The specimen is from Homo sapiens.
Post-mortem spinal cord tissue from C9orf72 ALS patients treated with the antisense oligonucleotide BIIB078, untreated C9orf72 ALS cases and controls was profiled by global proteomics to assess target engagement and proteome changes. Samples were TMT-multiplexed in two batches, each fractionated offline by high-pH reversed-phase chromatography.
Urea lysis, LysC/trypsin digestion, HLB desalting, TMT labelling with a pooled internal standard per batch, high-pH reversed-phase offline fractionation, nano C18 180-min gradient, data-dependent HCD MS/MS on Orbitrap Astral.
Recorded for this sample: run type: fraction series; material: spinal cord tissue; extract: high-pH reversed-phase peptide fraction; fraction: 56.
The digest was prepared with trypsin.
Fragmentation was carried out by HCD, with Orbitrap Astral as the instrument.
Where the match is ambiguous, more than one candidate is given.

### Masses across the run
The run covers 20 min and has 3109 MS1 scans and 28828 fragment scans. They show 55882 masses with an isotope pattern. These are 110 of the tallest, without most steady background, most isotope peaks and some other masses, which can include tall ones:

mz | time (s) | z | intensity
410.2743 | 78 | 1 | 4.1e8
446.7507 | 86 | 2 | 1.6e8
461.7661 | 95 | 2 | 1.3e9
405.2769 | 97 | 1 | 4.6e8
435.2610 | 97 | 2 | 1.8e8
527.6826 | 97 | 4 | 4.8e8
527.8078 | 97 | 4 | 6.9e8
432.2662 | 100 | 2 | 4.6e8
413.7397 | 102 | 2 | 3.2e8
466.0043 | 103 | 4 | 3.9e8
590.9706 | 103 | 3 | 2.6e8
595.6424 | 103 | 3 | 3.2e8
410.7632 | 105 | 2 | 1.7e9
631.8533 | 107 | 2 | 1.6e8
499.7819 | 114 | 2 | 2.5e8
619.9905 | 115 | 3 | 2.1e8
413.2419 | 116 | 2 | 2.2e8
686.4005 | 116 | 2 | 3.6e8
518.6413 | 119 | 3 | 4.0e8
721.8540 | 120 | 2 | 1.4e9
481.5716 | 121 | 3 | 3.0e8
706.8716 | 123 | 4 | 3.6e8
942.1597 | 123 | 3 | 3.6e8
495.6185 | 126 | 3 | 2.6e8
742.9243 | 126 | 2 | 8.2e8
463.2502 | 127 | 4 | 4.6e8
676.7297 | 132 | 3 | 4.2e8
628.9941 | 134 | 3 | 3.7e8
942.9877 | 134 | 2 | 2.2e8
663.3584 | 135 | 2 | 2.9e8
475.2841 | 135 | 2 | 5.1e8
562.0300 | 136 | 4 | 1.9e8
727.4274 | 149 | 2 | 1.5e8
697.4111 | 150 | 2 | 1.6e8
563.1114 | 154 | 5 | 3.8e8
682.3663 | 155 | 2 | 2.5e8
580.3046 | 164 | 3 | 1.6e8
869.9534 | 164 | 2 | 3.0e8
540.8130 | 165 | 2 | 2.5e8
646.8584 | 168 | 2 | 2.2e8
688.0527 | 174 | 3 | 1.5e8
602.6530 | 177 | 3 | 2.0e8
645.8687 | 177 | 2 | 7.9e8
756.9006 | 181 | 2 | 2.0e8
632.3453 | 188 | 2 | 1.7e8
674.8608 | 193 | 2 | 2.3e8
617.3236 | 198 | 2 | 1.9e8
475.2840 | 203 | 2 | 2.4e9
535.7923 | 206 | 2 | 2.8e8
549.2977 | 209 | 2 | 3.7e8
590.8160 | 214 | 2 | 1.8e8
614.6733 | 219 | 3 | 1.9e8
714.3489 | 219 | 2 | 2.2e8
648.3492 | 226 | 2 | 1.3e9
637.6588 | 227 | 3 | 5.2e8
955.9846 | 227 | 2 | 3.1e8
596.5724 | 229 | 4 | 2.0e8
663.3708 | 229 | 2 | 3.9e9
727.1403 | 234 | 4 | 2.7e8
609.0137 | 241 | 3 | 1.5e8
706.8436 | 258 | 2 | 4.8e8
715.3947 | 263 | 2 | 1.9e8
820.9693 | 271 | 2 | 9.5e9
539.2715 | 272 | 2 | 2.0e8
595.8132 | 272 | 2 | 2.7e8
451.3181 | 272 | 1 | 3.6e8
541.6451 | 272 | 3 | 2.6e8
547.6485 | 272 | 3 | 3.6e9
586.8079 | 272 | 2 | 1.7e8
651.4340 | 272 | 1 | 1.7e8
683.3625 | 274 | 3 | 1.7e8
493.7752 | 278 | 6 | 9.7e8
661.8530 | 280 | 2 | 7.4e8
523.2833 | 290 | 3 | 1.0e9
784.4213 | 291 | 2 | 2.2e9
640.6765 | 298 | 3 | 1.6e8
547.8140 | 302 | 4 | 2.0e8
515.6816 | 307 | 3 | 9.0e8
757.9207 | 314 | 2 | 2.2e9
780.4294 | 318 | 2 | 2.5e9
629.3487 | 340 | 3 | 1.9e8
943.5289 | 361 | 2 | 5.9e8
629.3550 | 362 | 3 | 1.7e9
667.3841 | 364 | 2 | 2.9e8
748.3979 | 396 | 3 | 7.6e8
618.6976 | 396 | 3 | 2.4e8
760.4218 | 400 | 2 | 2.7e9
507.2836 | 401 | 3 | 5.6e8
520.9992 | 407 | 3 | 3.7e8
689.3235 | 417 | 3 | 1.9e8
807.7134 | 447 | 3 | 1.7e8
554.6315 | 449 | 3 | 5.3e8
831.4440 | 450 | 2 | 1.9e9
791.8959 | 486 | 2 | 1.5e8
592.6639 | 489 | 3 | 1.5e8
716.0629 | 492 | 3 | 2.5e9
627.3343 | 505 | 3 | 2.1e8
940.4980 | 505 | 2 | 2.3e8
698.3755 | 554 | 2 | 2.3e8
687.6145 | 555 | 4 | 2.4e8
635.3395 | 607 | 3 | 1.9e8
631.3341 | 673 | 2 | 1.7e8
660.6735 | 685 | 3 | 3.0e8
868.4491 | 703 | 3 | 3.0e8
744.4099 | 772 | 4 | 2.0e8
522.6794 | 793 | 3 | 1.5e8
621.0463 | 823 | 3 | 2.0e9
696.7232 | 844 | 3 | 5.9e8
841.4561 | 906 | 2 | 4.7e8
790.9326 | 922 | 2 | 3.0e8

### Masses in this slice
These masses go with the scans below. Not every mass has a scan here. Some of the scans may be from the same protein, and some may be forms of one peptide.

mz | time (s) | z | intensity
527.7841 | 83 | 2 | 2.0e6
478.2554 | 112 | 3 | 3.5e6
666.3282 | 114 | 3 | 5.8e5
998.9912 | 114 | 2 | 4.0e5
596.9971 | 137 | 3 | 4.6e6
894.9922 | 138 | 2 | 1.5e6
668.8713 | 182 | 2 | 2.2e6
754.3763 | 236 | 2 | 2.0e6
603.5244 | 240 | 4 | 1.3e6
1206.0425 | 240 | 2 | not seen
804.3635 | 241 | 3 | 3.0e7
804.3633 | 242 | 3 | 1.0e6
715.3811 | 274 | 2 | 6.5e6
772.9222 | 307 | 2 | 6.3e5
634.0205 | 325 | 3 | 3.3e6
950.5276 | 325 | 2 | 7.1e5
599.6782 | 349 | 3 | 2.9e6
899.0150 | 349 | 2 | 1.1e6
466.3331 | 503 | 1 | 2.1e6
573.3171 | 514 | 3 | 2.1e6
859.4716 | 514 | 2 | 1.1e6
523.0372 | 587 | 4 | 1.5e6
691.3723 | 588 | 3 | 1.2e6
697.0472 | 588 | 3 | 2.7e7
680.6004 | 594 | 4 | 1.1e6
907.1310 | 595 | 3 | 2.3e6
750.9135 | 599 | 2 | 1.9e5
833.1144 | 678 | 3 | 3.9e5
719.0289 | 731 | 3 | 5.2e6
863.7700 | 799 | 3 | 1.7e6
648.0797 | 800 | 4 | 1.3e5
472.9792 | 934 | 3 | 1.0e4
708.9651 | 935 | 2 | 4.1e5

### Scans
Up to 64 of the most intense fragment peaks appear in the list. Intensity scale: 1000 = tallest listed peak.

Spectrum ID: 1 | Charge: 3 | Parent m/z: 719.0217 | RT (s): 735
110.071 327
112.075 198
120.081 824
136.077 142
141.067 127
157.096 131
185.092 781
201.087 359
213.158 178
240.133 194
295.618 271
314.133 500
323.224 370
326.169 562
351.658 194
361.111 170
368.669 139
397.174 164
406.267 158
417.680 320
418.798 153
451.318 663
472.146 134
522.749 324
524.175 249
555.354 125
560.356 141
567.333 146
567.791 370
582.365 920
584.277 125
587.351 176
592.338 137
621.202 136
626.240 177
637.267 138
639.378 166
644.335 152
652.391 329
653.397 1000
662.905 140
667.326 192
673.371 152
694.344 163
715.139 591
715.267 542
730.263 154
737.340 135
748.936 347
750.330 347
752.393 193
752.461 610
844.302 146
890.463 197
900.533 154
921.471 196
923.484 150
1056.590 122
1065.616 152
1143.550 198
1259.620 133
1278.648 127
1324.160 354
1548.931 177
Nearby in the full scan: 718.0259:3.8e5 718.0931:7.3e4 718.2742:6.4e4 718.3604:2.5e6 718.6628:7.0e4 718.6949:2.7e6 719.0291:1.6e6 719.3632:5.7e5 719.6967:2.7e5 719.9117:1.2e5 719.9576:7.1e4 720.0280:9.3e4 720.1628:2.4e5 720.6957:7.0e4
Identified fragments: nothing assigned
Assignment: no reliable match

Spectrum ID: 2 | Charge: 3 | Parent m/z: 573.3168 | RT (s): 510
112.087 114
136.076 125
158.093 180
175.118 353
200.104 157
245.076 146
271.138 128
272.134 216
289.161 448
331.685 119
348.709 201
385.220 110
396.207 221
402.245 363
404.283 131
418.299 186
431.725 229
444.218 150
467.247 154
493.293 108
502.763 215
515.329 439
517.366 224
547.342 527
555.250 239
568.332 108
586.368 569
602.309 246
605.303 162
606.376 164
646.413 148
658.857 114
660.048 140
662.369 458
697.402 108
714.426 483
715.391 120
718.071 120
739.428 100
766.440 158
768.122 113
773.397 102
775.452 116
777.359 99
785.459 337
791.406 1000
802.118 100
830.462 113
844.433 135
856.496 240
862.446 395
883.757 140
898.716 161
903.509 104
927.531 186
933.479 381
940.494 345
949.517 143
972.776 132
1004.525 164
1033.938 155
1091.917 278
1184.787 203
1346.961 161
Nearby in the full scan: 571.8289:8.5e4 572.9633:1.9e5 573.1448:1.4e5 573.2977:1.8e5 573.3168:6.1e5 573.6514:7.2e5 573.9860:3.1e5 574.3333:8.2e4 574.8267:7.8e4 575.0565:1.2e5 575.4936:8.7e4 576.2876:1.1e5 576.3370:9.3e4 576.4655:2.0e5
Identified fragments:
175.118  y1 +R
289.161  y3 +GG
402.245  y4 +I
515.329  y5 +L
586.368  y6 +A
714.426  y7 +Q
785.459  y8 +A
856.496  y9 +A
927.531  y10 +A
418.299  b1 +[TMTpro]-L
547.342  b2 +E
662.369  b3 +D
791.406  b4 +E
862.446  b5 +A
933.479  b6 +A
1004.525  b7 +A
158.093  y1-NH3
272.134  y3-NH3
385.220  y4-NH3
697.402  y7-NH3
773.397  b4-H2O
844.433  b5-H2O
200.104  internal-AQ
245.076  internal-ED
271.138  internal-AAQ
112.087  Imm-R-NH3
Assignment: [TMTpro]-LEDEAAAQALIGGR (99%)
From: Protein disulfide-isomerase A2 (PDIA2, Q13087)

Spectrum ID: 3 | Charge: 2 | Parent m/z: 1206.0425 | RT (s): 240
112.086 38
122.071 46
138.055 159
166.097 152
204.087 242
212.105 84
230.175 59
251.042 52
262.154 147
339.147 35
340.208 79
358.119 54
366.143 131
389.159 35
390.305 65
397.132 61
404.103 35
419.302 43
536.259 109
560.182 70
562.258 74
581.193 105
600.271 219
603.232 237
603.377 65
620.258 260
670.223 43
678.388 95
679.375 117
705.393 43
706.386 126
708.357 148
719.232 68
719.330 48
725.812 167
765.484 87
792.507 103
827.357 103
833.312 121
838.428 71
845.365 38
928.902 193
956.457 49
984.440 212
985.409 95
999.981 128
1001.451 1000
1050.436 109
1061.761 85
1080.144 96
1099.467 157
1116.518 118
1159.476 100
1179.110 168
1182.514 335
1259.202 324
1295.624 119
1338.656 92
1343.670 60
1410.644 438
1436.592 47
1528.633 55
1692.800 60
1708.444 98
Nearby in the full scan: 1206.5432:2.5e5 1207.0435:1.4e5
Identified fragments:
620.258  y5
719.330  y6 +V
1001.451  y9 +PNA
706.386  b3 +[TMTpro]-LC[Carbamidomethyl]Q
1182.514  b7
1295.624  b8 +I
1410.644  b9 +D
603.232  y5-NH3
984.440  y9-NH3
1099.467  y10-NH3
1528.633  y14-NH3
390.305  a1
678.388  a3
112.086  Imm-R-NH3
Assignment: [TMTpro]-LC[Carbamidomethyl]QC[Carbamidomethyl]SDNIDPNAVGNC[Carbamidomethyl]NR (90%)
From: Laminin subunit gamma-1 (LAMC1, P11047)

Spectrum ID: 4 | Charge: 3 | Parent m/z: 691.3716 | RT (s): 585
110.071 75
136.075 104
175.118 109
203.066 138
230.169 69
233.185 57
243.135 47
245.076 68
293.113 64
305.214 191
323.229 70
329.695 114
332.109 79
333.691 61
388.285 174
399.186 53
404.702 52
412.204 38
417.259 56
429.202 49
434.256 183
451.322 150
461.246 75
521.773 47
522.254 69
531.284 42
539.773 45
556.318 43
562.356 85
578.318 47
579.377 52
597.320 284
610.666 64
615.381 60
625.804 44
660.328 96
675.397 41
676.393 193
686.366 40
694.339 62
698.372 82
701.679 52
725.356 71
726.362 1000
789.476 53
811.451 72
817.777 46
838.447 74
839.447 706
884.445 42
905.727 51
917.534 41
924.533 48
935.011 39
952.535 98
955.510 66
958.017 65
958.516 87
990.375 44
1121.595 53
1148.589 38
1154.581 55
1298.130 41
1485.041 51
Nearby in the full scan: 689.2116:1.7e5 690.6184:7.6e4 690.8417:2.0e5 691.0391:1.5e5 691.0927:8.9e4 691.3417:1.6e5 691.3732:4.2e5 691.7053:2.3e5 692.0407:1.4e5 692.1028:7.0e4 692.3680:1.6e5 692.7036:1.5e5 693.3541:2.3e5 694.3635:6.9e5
Identified fragments:
451.322  y1 +K[TMTpro]
579.377  y2 +Q
676.393  y3 +N[Ammonia-loss]
789.476  y4 +L
434.256  b1 +[TMTpro]-E
597.320  b2 +Y
726.362  b3 +E
839.447  b4 +L
952.535  b5 +L
1154.581  b7 +SD
562.356  y2-NH3
698.372  a3
811.451  a4
924.533  a5
203.066  internal-SD
243.135  internal-EL
245.076  internal-DE
293.113  internal-YE
332.109  internal-SDE
136.075  Imm-Y
305.214  tag ion
Assignment: [TMTpro]-EYELLSDELN[Ammonia-loss]QK[TMTpro] (75%)
From: Kinesin-1 heavy chain (KIF5B, P33176), if the peptide is right

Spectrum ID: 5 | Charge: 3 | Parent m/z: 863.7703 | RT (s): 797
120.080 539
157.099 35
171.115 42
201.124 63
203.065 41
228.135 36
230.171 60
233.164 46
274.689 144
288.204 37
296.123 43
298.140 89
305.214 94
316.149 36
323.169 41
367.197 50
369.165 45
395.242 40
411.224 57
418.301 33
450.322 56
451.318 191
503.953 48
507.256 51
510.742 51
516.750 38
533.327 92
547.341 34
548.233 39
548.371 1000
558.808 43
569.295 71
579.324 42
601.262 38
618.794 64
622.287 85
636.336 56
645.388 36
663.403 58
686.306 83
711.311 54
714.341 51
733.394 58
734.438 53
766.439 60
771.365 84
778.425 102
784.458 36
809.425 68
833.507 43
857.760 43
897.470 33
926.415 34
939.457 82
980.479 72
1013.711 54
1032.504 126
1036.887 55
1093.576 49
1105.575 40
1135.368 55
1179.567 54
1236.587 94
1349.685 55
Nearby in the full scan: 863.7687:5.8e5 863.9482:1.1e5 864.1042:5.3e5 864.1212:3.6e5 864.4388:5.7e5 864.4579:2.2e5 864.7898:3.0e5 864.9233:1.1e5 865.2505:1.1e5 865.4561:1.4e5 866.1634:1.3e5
Identified fragments:
451.318  y1 +K[TMTpro]
548.371  y2 +P
274.689  y2²⁺
663.403  y3 +D
778.425  y4 +D
980.479  y6 +SD
1093.576  y7 +L
411.224  b4
579.324  b6 +PA
636.336  b7 +G
733.394  b8 +P
1032.504  b11 +PSD
1179.567  b12 +F
1236.587  b13 +G
1349.685  b14 +L
645.388  y3-H2O
857.760  parent-H2O³⁺
201.124  internal-LS
203.065  internal-SD
298.140  internal-PEA
316.149  internal-LSD
323.169  internal-PAGP
507.256  internal-PAGPPS
601.262  internal-PPSDFG
120.080  Imm-F
305.214  tag ion
Assignment: IPEAPAGPPSDFGLFLSDDDPK[TMTpro] (99%)
From: Talin-1 (TLN1, Q9Y490)

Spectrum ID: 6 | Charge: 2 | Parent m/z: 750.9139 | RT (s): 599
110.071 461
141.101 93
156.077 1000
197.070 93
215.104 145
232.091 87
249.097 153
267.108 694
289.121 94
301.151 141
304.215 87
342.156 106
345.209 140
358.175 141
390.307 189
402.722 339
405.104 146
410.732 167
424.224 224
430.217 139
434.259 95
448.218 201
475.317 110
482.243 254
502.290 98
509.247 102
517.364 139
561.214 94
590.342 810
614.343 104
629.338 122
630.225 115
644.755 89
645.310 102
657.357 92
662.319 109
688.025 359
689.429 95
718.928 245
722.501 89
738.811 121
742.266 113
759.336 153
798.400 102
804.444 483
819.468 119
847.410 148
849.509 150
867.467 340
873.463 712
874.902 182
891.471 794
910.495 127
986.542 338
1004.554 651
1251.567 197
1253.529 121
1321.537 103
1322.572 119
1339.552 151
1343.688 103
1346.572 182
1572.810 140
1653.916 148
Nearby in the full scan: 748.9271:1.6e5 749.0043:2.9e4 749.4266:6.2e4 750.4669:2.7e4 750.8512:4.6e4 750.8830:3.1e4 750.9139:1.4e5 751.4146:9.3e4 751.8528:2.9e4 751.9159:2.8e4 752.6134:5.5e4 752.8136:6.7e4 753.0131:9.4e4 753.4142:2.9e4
Identified fragments:
156.077  y1 +H
475.317  b2 +[TMTpro]-GL
590.342  b3 +D
689.429  b4 +V
804.444  b5 +D
891.471  b6 +S
1004.554  b7 +L
267.108  y2-H2O
873.463  b6-H2O
986.542  b7-H2O
215.104  internal-DV
110.071  Imm-H
Assignment: [TMTpro]-GLDVDSLVIEH (99%)
From: Large ribosomal subunit protein uL22 (RPL17, P18621)

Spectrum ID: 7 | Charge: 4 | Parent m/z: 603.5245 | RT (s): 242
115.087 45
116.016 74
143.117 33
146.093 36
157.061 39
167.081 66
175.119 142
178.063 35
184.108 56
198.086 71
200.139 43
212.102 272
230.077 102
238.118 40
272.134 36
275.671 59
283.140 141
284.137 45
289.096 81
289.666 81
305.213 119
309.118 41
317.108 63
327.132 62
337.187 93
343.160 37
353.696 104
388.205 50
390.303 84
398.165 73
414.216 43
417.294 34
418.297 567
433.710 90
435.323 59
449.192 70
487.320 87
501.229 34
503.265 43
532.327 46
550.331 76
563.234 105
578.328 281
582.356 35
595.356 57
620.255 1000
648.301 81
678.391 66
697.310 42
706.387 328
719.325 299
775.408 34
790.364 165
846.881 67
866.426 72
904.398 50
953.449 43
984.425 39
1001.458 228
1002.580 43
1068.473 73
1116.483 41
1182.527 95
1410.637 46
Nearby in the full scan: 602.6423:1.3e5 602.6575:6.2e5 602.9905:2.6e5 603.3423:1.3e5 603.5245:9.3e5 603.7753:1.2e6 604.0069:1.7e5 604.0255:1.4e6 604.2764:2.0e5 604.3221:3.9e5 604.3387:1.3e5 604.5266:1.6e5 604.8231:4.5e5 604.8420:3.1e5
Same neutral mass as scan 3, at another charge and at about the same time. The peaks in common include scan 3's b3, b7, b9, y5, y6 and y9.
Identified fragments:
175.119  y1 +R
449.192  y3 +C[Carbamidomethyl]N
563.234  y4 +N
620.255  y5 +G
719.325  y6 +V
790.364  y7 +A
904.398  y8 +N
1001.458  y9 +P
501.229  y9²⁺
1116.483  y10 +D
418.297  b1 +[TMTpro]-L
578.328  b2 +C[Carbamidomethyl]
706.387  b3 +Q
866.426  b4 +C[Carbamidomethyl]
953.449  b5 +S
1068.473  b6 +D
1182.527  b7 +N
1410.637  b9 +ID
272.134  y2-NH3
984.425  y9-NH3
390.303  a1
550.331  a2
678.391  a3
184.108  internal-PN-CO
212.102  internal-PN
230.077  internal-DN
283.140  internal-PNA
289.096  internal-C[Carbamidomethyl]Q
317.108  internal-SDN
327.132  internal-DPN
343.160  internal-DNI
398.165  internal-DPNA
305.213  tag ion
Assignment: [TMTpro]-LC[Carbamidomethyl]QC[Carbamidomethyl]SDNIDPNAVGNC[Carbamidomethyl]NR (99%)
From: Laminin subunit gamma-1 (LAMC1, P11047)

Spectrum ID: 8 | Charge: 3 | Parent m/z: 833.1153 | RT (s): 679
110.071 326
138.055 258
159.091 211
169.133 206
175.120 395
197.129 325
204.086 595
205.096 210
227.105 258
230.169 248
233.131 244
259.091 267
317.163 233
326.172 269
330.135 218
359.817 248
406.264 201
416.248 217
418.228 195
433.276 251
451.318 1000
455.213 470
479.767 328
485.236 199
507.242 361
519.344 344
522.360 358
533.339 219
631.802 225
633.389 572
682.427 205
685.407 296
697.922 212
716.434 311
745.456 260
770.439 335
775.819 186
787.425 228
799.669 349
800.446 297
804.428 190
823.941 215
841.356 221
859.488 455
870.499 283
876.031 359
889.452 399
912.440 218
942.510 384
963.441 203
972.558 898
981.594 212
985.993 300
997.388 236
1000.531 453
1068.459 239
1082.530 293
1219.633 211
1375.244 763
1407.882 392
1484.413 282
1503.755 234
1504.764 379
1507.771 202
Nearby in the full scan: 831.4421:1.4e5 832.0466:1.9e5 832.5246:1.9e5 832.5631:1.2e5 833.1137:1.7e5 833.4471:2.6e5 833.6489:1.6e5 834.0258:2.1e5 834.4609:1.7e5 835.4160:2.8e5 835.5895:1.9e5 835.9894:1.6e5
Identified fragments:
451.318  y1 +K[TMTpro]
522.360  y2 +A
685.407  y3 +Y
800.446  y4 +D
1000.531  y6 +AE
406.264  b1 +[TMTpro]-T
519.344  b2 +I
633.389  b3 +N
859.488  b5 +PE
972.558  b6 +L
1507.771  y11-H2O
326.172  internal-PVE
455.213  internal-PVEE
Assignment: [TMTpro]-TINPELPVEEAAEDYAK[TMTpro] (99%)
From: 6-phosphogluconolactonase (PGLS, O95336)

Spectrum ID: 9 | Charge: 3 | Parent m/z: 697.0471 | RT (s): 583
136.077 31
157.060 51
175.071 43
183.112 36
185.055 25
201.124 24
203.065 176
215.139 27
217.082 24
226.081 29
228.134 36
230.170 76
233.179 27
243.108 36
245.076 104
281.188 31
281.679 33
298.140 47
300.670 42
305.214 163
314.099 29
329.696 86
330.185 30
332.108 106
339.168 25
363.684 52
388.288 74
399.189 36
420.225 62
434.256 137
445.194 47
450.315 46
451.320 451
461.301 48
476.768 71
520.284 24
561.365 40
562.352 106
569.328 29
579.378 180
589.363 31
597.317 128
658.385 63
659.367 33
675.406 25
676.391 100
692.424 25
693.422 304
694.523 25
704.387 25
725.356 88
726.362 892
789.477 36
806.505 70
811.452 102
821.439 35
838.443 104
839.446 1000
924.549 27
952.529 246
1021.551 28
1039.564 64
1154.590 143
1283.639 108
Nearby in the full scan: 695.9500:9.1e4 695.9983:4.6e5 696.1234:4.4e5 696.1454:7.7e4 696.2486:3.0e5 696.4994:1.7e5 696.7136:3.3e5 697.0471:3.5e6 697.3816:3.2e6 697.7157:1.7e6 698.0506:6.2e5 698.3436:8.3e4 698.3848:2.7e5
Identified fragments:
451.320  y1 +K[TMTpro]
579.378  y2 +Q
693.422  y3 +N
806.505  y4 +L
434.256  b1 +[TMTpro]-E
597.317  b2 +Y
726.362  b3 +E
839.446  b4 +L
952.529  b5 +L
1039.564  b6 +S
1154.590  b7 +D
1283.639  b8 +E
561.365  y2-H2O
562.352  y2-NH3
281.679  y2-NH3²⁺
675.406  y3-H2O
676.391  y3-NH3
789.477  y4-NH3
821.439  b4-H2O
1021.551  b6-H2O
569.328  a2
811.452  a4
175.071  internal-SD-CO
183.112  internal-LS-H2O
185.055  internal-SD-H2O
201.124  internal-LS
203.065  internal-SD
217.082  internal-DE-CO
228.134  internal-LN
243.108  internal-NQ
245.076  internal-DE
314.099  internal-SDE-H2O
332.108  internal-SDE
445.194  internal-LSDE
136.077  Imm-Y
305.214  tag ion
Assignment: [TMTpro]-EYELLSDELNQK[TMTpro] (99%)
From: Kinesin-1 heavy chain (KIF5B, P33176)

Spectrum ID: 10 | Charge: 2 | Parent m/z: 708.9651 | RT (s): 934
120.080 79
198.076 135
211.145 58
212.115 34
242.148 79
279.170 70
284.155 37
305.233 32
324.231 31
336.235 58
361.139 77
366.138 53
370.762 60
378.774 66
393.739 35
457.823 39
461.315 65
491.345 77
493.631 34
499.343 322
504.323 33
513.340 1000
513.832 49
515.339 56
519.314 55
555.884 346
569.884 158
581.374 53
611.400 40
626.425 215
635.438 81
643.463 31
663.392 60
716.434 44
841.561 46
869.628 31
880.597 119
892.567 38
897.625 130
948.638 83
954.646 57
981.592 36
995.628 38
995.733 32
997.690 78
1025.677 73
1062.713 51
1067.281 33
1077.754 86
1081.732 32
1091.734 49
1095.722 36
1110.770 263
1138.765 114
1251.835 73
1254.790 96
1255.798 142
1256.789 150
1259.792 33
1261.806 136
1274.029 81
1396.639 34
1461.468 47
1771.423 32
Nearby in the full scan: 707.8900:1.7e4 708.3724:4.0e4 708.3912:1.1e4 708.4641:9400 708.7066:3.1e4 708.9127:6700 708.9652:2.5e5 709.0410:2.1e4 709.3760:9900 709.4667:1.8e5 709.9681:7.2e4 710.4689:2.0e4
Identified fragments:
279.170  y2 +IF
461.315  b1 +[TMTpro]-R
897.625  b5
1025.677  b6 +Q
513.340  b6²⁺
1138.765  b7 +L
569.884  b7²⁺
1251.835  b8 +I
626.425  b8²⁺
880.597  b5-NH3
643.463  a3
869.628  a5
1110.770  a7
120.080  Imm-F
Assignment: [TMTpro]-RPLILQLIF (90%)
From: Dynamin-2 (DNM2, P50570)

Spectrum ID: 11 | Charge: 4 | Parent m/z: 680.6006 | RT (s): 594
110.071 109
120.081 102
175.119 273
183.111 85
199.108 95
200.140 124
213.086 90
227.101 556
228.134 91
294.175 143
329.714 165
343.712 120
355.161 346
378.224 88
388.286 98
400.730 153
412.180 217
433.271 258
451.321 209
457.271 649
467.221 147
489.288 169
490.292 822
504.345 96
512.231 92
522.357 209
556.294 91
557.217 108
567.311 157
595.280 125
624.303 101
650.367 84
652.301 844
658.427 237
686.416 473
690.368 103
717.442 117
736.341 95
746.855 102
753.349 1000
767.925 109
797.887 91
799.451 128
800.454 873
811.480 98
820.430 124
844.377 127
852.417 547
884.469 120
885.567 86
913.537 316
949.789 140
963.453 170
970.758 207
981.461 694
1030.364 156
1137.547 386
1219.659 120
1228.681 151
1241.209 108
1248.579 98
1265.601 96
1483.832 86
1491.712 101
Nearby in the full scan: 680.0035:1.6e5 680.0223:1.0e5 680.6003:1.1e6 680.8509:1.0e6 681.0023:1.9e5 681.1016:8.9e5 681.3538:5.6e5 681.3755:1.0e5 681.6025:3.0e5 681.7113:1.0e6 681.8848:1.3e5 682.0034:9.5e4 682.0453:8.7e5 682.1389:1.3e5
Identified fragments:
175.119  y1 +R
467.221  y3 +YE
595.280  y4 +Q
652.301  y5 +G
753.349  y6 +T
852.417  y7 +V
981.461  y8 +E
1137.547  y10 +GV
1265.601  y11 +Q
1491.712  y13 +PE
433.271  b1 +[TMTpro]-Q
490.292  b2 +G
686.416  b4 +PV
800.454  b5 +N
913.537  b6 +L
1228.681  b9 +LSD
963.453  y8-H2O
1248.579  y11-NH3
624.303  y11-H2O²⁺
199.108  internal-PE-CO
200.140  internal-NL-CO
213.086  internal-DP
227.101  internal-PE
228.134  internal-NL
355.161  internal-PEQ
412.180  internal-PEQG
Assignment: [TMTpro]-QGPVNLLSDPEQGVEVTGQYER (99%)
From: Inter-alpha-trypsin inhibitor heavy chain H4 (ITIH4, Q14624)

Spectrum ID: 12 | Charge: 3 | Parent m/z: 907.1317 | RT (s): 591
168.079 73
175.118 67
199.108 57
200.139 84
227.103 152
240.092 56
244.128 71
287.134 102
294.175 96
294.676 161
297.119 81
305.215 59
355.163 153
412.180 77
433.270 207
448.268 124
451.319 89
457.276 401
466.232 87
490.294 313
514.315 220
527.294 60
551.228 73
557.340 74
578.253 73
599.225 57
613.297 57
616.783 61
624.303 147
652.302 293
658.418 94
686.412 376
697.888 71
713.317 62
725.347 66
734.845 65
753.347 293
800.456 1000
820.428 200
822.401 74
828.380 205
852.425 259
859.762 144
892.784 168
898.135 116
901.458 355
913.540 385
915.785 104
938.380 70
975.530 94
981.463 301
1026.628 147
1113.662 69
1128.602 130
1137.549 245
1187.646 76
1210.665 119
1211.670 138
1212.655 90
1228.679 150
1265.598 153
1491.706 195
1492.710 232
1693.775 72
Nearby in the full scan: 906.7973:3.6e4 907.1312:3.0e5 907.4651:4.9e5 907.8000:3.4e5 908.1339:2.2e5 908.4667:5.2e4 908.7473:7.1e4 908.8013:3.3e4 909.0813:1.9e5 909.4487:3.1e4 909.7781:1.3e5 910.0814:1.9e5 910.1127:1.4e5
The same neutral mass as scan 11, in a different charge state and at about the same time. Shared peaks include scan 11's y1, y5, y6, y7, y8, y10, y11 and y13.
Identified fragments:
175.118  y1 +R
652.302  y5
753.347  y6 +T
852.425  y7 +V
981.463  y8 +E
1137.549  y10 +GV
1265.598  y11 +Q
1491.706  y13 +PE
1693.775  y15 +SD
433.270  b1 +[TMTpro]-Q
490.294  b2 +G
686.412  b4 +PV
800.456  b5 +N
913.540  b6 +L
1026.628  b7 +L
1113.662  b8 +S
1228.679  b9 +D
287.134  y2-NH3
578.253  y4-NH3
624.303  y11-H2O²⁺
1210.665  b9-H2O
1211.670  b9-NH3
658.418  a4
901.458  parent-NH3³⁺
199.108  internal-PE-CO
227.103  internal-PE
355.163  internal-PEQ
412.180  internal-PEQG
305.215  tag ion
1492.710  y13 isotope
Assignment: [TMTpro]-QGPVNLLSDPEQGVEVTGQYER (99%)
From: Inter-alpha-trypsin inhibitor heavy chain H4 (ITIH4, Q14624)

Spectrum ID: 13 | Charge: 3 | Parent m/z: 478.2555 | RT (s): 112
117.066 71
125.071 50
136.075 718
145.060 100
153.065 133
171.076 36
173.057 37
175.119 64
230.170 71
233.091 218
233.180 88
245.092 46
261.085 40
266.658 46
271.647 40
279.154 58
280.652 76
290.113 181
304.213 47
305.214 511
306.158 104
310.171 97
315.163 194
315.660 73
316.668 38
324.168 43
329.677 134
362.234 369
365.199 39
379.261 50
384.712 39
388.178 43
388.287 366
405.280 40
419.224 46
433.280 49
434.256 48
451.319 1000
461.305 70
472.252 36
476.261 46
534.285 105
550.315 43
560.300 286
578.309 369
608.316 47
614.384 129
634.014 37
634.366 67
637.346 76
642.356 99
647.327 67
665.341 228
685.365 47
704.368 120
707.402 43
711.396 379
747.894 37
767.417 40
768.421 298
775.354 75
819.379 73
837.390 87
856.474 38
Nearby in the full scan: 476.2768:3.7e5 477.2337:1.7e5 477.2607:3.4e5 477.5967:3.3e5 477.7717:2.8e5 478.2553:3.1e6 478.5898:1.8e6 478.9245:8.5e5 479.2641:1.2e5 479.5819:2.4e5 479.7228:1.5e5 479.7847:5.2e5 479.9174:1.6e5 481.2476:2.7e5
Identified fragments:
451.319  y1 +K[TMTpro]
614.384  y2 +Y
711.396  y3 +D[Dehydrated]
768.421  y4 +G
384.712  y4²⁺
362.234  b1 +[TMTpro]-G
578.309  b3 +DT
665.341  b4 +S
819.379  b6 +GD[Dehydrated]
419.224  y5-H2O²⁺
560.300  b3-H2O
647.327  b4-H2O
550.315  a3
637.346  a4
472.252  parent-H2O³⁺
117.066  internal-SG-CO
145.060  internal-SG
233.091  internal-D[Dehydrated]Y-CO
261.085  internal-D[Dehydrated]Y
136.075  Imm-Y
305.214  tag ion
Assignment: [TMTpro]-GDTSGD[Dehydrated]YK[TMTpro] (85%)
From: Annexin A5 (ANXA5, P08758)

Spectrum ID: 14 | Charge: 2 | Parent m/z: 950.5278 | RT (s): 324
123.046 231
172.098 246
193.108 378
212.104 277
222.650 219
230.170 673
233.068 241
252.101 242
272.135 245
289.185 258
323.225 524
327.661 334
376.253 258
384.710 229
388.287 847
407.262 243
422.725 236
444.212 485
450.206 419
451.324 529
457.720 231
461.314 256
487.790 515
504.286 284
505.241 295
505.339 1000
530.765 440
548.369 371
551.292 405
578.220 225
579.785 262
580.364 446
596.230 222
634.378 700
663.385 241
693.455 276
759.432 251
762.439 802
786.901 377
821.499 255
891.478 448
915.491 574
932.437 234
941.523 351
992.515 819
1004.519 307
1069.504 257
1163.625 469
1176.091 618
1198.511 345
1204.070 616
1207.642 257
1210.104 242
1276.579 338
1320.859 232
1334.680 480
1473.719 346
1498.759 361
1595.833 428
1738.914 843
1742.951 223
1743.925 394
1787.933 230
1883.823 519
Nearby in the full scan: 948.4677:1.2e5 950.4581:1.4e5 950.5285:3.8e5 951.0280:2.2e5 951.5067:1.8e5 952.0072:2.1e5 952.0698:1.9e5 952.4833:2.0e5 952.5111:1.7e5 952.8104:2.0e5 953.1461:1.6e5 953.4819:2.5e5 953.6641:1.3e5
Identified fragments:
451.324  y1 +K[TMTpro]
580.364  y2 +E
693.455  y3 +L
821.499  y4 +Q
505.339  b2 +[TMTpro]-SL
634.378  b3 +E
762.439  b4 +Q
891.478  b5 +E
992.515  b6 +T
1207.642  b8 +SQ
941.523  parent-H2O²⁺
Assignment: [TMTpro]-SLEQETSQLEK[TMTpro] (99%)
From: Girdin (CCDC88A, Q3V6T2)

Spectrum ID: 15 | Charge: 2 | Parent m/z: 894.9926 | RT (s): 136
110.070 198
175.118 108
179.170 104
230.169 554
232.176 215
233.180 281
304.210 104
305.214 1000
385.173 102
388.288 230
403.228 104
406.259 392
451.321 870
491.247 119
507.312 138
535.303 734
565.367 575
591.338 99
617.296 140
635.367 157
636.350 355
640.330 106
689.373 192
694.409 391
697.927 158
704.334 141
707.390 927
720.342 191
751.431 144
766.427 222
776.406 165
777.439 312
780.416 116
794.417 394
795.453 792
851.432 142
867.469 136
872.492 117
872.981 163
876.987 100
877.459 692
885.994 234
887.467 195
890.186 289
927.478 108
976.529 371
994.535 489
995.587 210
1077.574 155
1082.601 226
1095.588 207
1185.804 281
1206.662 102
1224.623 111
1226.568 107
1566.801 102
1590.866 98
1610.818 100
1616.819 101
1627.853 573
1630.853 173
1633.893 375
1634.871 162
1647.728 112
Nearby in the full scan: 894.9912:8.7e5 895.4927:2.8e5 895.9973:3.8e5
Identified fragments:
451.321  y1 +K[TMTpro]
565.367  y2 +N
694.409  y3 +E
795.453  y4 +T
995.587  y6 +TV
1082.601  y7 +S
406.259  b1 +[TMTpro]-T
535.303  b2 +E
636.350  b3 +T
707.390  b4 +A
794.417  b5 +S
994.535  b7 +TV
1095.588  b8 +T
1224.623  b9 +E
777.439  y4-H2O
689.373  b4-H2O
776.406  b5-H2O
877.459  b6-H2O
976.529  b7-H2O
1077.574  b8-H2O
507.312  a2
766.427  a5
885.994  parent-H2O²⁺
305.214  tag ion
Assignment: [TMTpro]-TETASTVTENK[TMTpro] (99%)
From: Tyrosine-protein phosphatase non-receptor type substrate 1 (SIRPA, P78324)

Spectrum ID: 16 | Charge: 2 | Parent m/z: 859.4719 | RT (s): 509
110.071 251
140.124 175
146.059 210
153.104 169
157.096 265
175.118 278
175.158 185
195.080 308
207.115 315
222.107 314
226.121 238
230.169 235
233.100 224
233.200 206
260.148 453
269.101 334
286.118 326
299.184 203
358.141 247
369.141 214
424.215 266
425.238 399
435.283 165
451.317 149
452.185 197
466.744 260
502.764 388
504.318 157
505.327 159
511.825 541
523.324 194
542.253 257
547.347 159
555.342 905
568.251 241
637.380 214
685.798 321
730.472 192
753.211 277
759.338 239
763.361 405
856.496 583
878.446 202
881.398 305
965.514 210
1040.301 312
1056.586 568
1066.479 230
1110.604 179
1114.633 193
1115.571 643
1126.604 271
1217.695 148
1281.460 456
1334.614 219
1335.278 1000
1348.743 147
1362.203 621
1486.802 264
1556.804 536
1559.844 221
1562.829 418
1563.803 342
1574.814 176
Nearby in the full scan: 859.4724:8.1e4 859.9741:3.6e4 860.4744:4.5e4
The same neutral mass as scan 2, at another charge and at about the same time. Shared peaks include scan 2's b2, y1 and y9.
Identified fragments:
175.118  y1 +R
856.496  y9
1056.586  y11 +EA
547.347  b2 +[TMTpro]-LE
1486.802  b12
1115.571  b8-NH3
Assignment: [TMTpro]-LEDEAAAQALIGGR (90%)
From: Protein disulfide-isomerase A2 (PDIA2, Q13087)

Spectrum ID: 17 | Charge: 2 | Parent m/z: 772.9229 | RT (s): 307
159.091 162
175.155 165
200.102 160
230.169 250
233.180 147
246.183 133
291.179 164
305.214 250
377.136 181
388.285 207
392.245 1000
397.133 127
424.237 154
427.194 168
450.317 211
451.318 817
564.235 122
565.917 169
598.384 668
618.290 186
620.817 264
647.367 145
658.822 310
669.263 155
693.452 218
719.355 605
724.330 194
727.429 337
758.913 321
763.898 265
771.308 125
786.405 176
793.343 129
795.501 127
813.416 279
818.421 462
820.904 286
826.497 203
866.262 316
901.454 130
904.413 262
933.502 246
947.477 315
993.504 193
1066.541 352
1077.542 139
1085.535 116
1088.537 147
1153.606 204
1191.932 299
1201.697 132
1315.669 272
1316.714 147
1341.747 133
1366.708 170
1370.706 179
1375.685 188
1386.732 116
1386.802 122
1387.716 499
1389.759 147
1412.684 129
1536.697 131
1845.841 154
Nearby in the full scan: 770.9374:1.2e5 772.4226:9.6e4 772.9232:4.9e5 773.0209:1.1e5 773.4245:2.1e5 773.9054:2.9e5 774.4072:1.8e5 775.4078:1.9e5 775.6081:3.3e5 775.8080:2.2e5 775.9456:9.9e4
Identified fragments:
451.318  y1 +K[TMTpro]
598.384  y2 +F
727.429  y3 +E
826.497  y4 +V
1153.606  y7 +PDD
392.245  b1 +[TMTpro]-S
719.355  b4 +PDD
818.421  b5 +V
305.214  tag ion
Assignment: [TMTpro]-SPDDVEFK[TMTpro] (99%)
From: Tyrosine-protein phosphatase non-receptor type substrate 1 (SIRPA, P78324) (or a close relative)

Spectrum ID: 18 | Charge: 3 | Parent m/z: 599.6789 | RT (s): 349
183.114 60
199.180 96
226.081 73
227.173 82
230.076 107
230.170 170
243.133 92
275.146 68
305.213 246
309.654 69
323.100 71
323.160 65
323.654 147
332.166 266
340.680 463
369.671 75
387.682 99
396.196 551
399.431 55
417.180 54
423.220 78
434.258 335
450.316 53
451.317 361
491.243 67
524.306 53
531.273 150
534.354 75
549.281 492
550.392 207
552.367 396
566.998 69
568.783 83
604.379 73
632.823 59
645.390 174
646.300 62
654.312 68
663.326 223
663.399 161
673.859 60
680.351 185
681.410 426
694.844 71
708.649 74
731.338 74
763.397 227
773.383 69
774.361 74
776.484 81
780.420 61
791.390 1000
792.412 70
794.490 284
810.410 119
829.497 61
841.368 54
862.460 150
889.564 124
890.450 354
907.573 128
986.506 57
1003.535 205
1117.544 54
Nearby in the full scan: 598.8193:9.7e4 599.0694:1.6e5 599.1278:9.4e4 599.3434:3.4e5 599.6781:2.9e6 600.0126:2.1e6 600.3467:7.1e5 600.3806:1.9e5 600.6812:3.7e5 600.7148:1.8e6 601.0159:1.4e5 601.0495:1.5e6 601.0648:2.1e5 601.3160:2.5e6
Identified fragments:
451.317  y1 +K[TMTpro]
552.367  y2 +T
681.410  y3 +E
794.490  y4 +L
907.573  y5 +L
434.258  b1 +[TMTpro]-E
549.281  b2 +D
663.326  b3 +N
791.390  b4 +Q
890.450  b5 +V
1003.535  b6 +L
534.354  y2-H2O
663.399  y3-H2O
776.484  y4-H2O
889.564  y5-H2O
531.273  b2-H2O
646.300  b3-NH3
773.383  b4-H2O
774.361  b4-NH3
986.506  b6-NH3
862.460  a5
199.180  internal-LL-CO
227.173  internal-LL
230.076  internal-DN
243.133  internal-LE
305.213  tag ion
Assignment: [TMTpro]-EDNQVLLETK[TMTpro] (99%)
From: Girdin (CCDC88A, Q3V6T2)

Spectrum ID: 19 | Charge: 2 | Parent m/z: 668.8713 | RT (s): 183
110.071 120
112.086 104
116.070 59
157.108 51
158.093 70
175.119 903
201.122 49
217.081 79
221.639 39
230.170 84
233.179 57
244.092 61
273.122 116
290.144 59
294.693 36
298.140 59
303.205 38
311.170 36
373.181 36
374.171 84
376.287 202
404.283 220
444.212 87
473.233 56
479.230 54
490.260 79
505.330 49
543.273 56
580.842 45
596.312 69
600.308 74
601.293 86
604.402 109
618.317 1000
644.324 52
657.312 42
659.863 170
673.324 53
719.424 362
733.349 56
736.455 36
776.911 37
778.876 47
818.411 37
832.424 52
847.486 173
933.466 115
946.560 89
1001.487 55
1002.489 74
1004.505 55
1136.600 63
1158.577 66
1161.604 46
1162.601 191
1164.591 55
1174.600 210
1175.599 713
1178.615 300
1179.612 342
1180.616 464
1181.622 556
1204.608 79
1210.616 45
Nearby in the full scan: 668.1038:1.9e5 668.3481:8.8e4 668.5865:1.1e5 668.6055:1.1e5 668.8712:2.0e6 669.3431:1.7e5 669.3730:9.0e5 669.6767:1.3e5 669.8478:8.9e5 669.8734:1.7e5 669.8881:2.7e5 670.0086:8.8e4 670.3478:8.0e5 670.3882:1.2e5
Identified fragments:
175.119  y1 +R
290.144  y2 +D
490.260  y4 +VT
618.317  y5 +Q
733.349  y6 +D
832.424  y7 +V
933.466  y8 +T
404.283  b1 +[TMTpro]-V
505.330  b2 +T
604.402  b3 +V
719.424  b4 +D
847.486  b5 +Q
946.560  b6 +V
157.108  y1-H2O
158.093  y1-NH3
273.122  y2-NH3
373.181  y3-H2O
374.171  y3-NH3
473.233  y4-NH3
600.308  y5-H2O
601.293  y5-NH3
376.287  a1
659.863  parent-H2O²⁺
201.122  internal-TV
217.081  internal-TD
244.092  internal-DQ
444.212  internal-TVDQ
112.086  Imm-R-NH3
Assignment: [TMTpro]-VTVDQVTDR (99%)
From: NHL repeat-containing protein 2 (NHLRC2, Q8NBF2)

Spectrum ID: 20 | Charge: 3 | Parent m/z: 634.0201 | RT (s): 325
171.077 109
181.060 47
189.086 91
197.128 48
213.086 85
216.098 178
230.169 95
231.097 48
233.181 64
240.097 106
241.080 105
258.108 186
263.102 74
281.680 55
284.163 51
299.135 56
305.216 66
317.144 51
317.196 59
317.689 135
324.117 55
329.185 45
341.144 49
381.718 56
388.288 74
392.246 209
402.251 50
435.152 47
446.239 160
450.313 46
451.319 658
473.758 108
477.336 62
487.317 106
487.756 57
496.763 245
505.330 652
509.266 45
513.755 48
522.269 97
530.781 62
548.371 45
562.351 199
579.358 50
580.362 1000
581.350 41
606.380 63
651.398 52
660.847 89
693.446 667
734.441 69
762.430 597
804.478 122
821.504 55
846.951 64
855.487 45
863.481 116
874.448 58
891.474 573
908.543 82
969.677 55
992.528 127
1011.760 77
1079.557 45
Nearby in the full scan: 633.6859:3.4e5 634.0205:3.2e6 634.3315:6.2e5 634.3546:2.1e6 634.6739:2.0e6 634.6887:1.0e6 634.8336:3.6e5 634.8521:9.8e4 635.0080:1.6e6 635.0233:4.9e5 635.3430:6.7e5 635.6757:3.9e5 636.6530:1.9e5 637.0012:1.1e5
Same neutral mass as scan 14, at another charge and at about the same time. Shared peaks include that scan's b2, b4, b5, b6, y1, y2, y3 and y4.
Identified fragments:
451.319  y1 +K[TMTpro]
580.362  y2 +E
693.446  y3 +L
821.504  y4 +Q
908.543  y5 +S
392.246  b1 +[TMTpro]-S
505.330  b2 +L
762.430  b4 +EQ
891.474  b5 +E
992.528  b6 +T
1079.557  b7 +S
562.351  y2-H2O
281.680  y2-H2O²⁺
804.478  y4-NH3
402.251  y4-H2O²⁺
487.317  b2-H2O
874.448  b5-NH3
477.336  a2
606.380  a3
863.481  a5
171.077  internal-TS-H2O
189.086  internal-TS
213.086  internal-ET-H2O
216.098  internal-SQ
231.097  internal-ET
240.097  internal-EQ-H2O
258.108  internal-EQ
299.135  internal-TSQ-H2O
317.144  internal-TSQ
305.216  tag ion
Assignment: [TMTpro]-SLEQETSQLEK[TMTpro] (99%)
From: Girdin (CCDC88A, Q3V6T2)

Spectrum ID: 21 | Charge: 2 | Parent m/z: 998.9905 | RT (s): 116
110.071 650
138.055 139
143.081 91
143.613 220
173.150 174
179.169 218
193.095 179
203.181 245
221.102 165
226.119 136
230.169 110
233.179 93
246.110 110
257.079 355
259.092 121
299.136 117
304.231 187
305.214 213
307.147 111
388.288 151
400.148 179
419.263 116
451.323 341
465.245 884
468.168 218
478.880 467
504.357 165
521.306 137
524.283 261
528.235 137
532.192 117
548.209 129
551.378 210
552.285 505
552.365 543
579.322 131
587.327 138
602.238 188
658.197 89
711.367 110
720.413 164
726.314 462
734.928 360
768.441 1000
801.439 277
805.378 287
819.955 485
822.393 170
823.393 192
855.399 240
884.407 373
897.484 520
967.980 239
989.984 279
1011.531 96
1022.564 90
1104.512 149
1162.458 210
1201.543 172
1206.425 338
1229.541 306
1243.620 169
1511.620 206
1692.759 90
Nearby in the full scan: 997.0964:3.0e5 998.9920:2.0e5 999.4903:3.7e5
Identified fragments:
451.323  y1 +K[TMTpro]
552.365  y2 +T
768.441  y4 +SE
897.484  y5 +E
1011.531  y6 +N
465.245  b1 +[TMTpro]-C[Carbamidomethyl]
823.393  b5
1229.541  b8 +YNE
1243.620  y8-H2O
805.378  b5-H2O
524.283  a2
1201.543  a8
989.984  parent-H2O²⁺
305.214  tag ion
Assignment: [TMTpro]-C[Carbamidomethyl]SPSSYNESETK[TMTpro] (99%)
From: Kinesin-1 heavy chain (KIF5B, P33176)

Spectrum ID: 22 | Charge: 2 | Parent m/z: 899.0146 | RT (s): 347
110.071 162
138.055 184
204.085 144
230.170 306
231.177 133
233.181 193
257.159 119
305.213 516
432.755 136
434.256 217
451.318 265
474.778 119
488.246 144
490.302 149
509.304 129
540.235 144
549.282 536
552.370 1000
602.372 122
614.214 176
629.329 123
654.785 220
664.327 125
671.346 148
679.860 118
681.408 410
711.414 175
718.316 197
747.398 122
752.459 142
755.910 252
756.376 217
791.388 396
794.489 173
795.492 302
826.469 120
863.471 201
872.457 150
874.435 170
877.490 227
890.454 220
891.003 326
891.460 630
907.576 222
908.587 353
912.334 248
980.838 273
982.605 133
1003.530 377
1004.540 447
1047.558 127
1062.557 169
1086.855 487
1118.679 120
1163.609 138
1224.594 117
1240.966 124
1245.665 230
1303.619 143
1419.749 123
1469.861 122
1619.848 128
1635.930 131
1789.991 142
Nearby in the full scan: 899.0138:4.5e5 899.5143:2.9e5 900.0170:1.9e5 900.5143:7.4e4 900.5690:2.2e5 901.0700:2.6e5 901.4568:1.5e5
The same neutral mass as scan 18, in a different charge state and at about the same time. Recurring here: scan 18's b4, b5, b6, y1, y2, y3, y4 and y5.
Identified fragments:
451.318  y1 +K[TMTpro]
552.370  y2 +T
681.408  y3 +E
794.489  y4 +L
907.576  y5 +L
434.256  b1 +[TMTpro]-E
549.282  b2 +D
791.388  b4 +NQ
890.454  b5 +V
1003.530  b6 +L
1245.665  b8 +LE
305.213  tag ion
1004.540  b6 isotope
Assignment: [TMTpro]-EDNQVLLETK[TMTpro] (99%)
From: Girdin (CCDC88A, Q3V6T2)

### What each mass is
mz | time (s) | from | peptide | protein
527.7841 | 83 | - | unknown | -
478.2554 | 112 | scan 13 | [TMTpro]-GDTSGD[Dehydrated]YK[TMTpro] | ANXA5
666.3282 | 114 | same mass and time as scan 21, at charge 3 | [TMTpro]-C[Carbamidomethyl]SPSSYNESETK[TMTpro] | KIF5B
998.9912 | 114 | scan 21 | [TMTpro]-C[Carbamidomethyl]SPSSYNESETK[TMTpro] | KIF5B
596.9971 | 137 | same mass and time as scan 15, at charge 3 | [TMTpro]-TETASTVTENK[TMTpro] | SIRPA
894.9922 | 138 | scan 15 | [TMTpro]-TETASTVTENK[TMTpro] | SIRPA
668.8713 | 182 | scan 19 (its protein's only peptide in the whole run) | [TMTpro]-VTVDQVTDR | NHLRC2 (rests on one peptide)
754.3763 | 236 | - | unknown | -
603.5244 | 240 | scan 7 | [TMTpro]-LC[Carbamidomethyl]QC[Carbamidomethyl]SDNIDPNAVGNC[Carbamidomethyl]NR | LAMC1
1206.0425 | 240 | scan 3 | [TMTpro]-LC[Carbamidomethyl]QC[Carbamidomethyl]SDNIDPNAVGNC[Carbamidomethyl]NR | LAMC1
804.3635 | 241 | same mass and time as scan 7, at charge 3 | [TMTpro]-LC[Carbamidomethyl]QC[Carbamidomethyl]SDNIDPNAVGNC[Carbamidomethyl]NR | LAMC1
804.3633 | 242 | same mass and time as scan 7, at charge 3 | [TMTpro]-LC[Carbamidomethyl]QC[Carbamidomethyl]SDNIDPNAVGNC[Carbamidomethyl]NR | LAMC1
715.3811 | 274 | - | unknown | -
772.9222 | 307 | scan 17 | [TMTpro]-SPDDVEFK[TMTpro] | SIRPA (or a close relative)
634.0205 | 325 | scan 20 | [TMTpro]-SLEQETSQLEK[TMTpro] | CCDC88A
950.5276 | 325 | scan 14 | [TMTpro]-SLEQETSQLEK[TMTpro] | CCDC88A
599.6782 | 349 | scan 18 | [TMTpro]-EDNQVLLETK[TMTpro] | CCDC88A
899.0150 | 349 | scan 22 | [TMTpro]-EDNQVLLETK[TMTpro] | CCDC88A
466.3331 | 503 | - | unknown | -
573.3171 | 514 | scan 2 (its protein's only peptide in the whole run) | [TMTpro]-LEDEAAAQALIGGR | PDIA2 (rests on one peptide)
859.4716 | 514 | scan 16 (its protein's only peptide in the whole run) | [TMTpro]-LEDEAAAQALIGGR | PDIA2 (rests on one peptide)
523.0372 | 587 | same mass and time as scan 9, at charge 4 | [TMTpro]-EYELLSDELNQK[TMTpro] | KIF5B
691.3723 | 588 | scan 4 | [TMTpro]-EYELLSDELN[Ammonia-loss]QK[TMTpro] (uncertain) | KIF5B, if the peptide is right
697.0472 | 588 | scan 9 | [TMTpro]-EYELLSDELNQK[TMTpro] | KIF5B
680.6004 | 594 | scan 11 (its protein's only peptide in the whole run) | [TMTpro]-QGPVNLLSDPEQGVEVTGQYER | ITIH4 (rests on one peptide)
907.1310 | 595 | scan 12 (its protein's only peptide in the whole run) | [TMTpro]-QGPVNLLSDPEQGVEVTGQYER | ITIH4 (rests on one peptide)
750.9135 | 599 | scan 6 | [TMTpro]-GLDVDSLVIEH | RPL17
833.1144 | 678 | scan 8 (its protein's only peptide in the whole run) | [TMTpro]-TINPELPVEEAAEDYAK[TMTpro] | PGLS (rests on one peptide)
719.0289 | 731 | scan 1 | unknown | -
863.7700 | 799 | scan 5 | IPEAPAGPPSDFGLFLSDDDPK[TMTpro] | TLN1
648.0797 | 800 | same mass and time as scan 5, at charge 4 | IPEAPAGPPSDFGLFLSDDDPK[TMTpro] | TLN1
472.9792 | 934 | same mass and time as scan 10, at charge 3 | [TMTpro]-RPLILQLIF | DNM2
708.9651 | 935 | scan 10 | [TMTpro]-RPLILQLIF | DNM2

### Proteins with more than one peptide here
- Scans 9 and 21: 2 peptides of Kinesin-1 heavy chain (KIF5B, P33176). These scans cover residues 302-313 and 515-526 of its 963 residues. Scan 4 may belong here too.
- Scans 14, 18, 20 and 22: 2 peptides of Girdin (CCDC88A, Q3V6T2). These scans cover residues 351-360 and 819-829 of its 1871 residues.
- Scans 15 and 17: 2 peptides of Tyrosine-protein phosphatase non-receptor type substrate 1 (SIRPA, P78324). These scans cover residues 128-135 and 296-306 of its 504 residues. 1 of the peptides could also come from a close relative.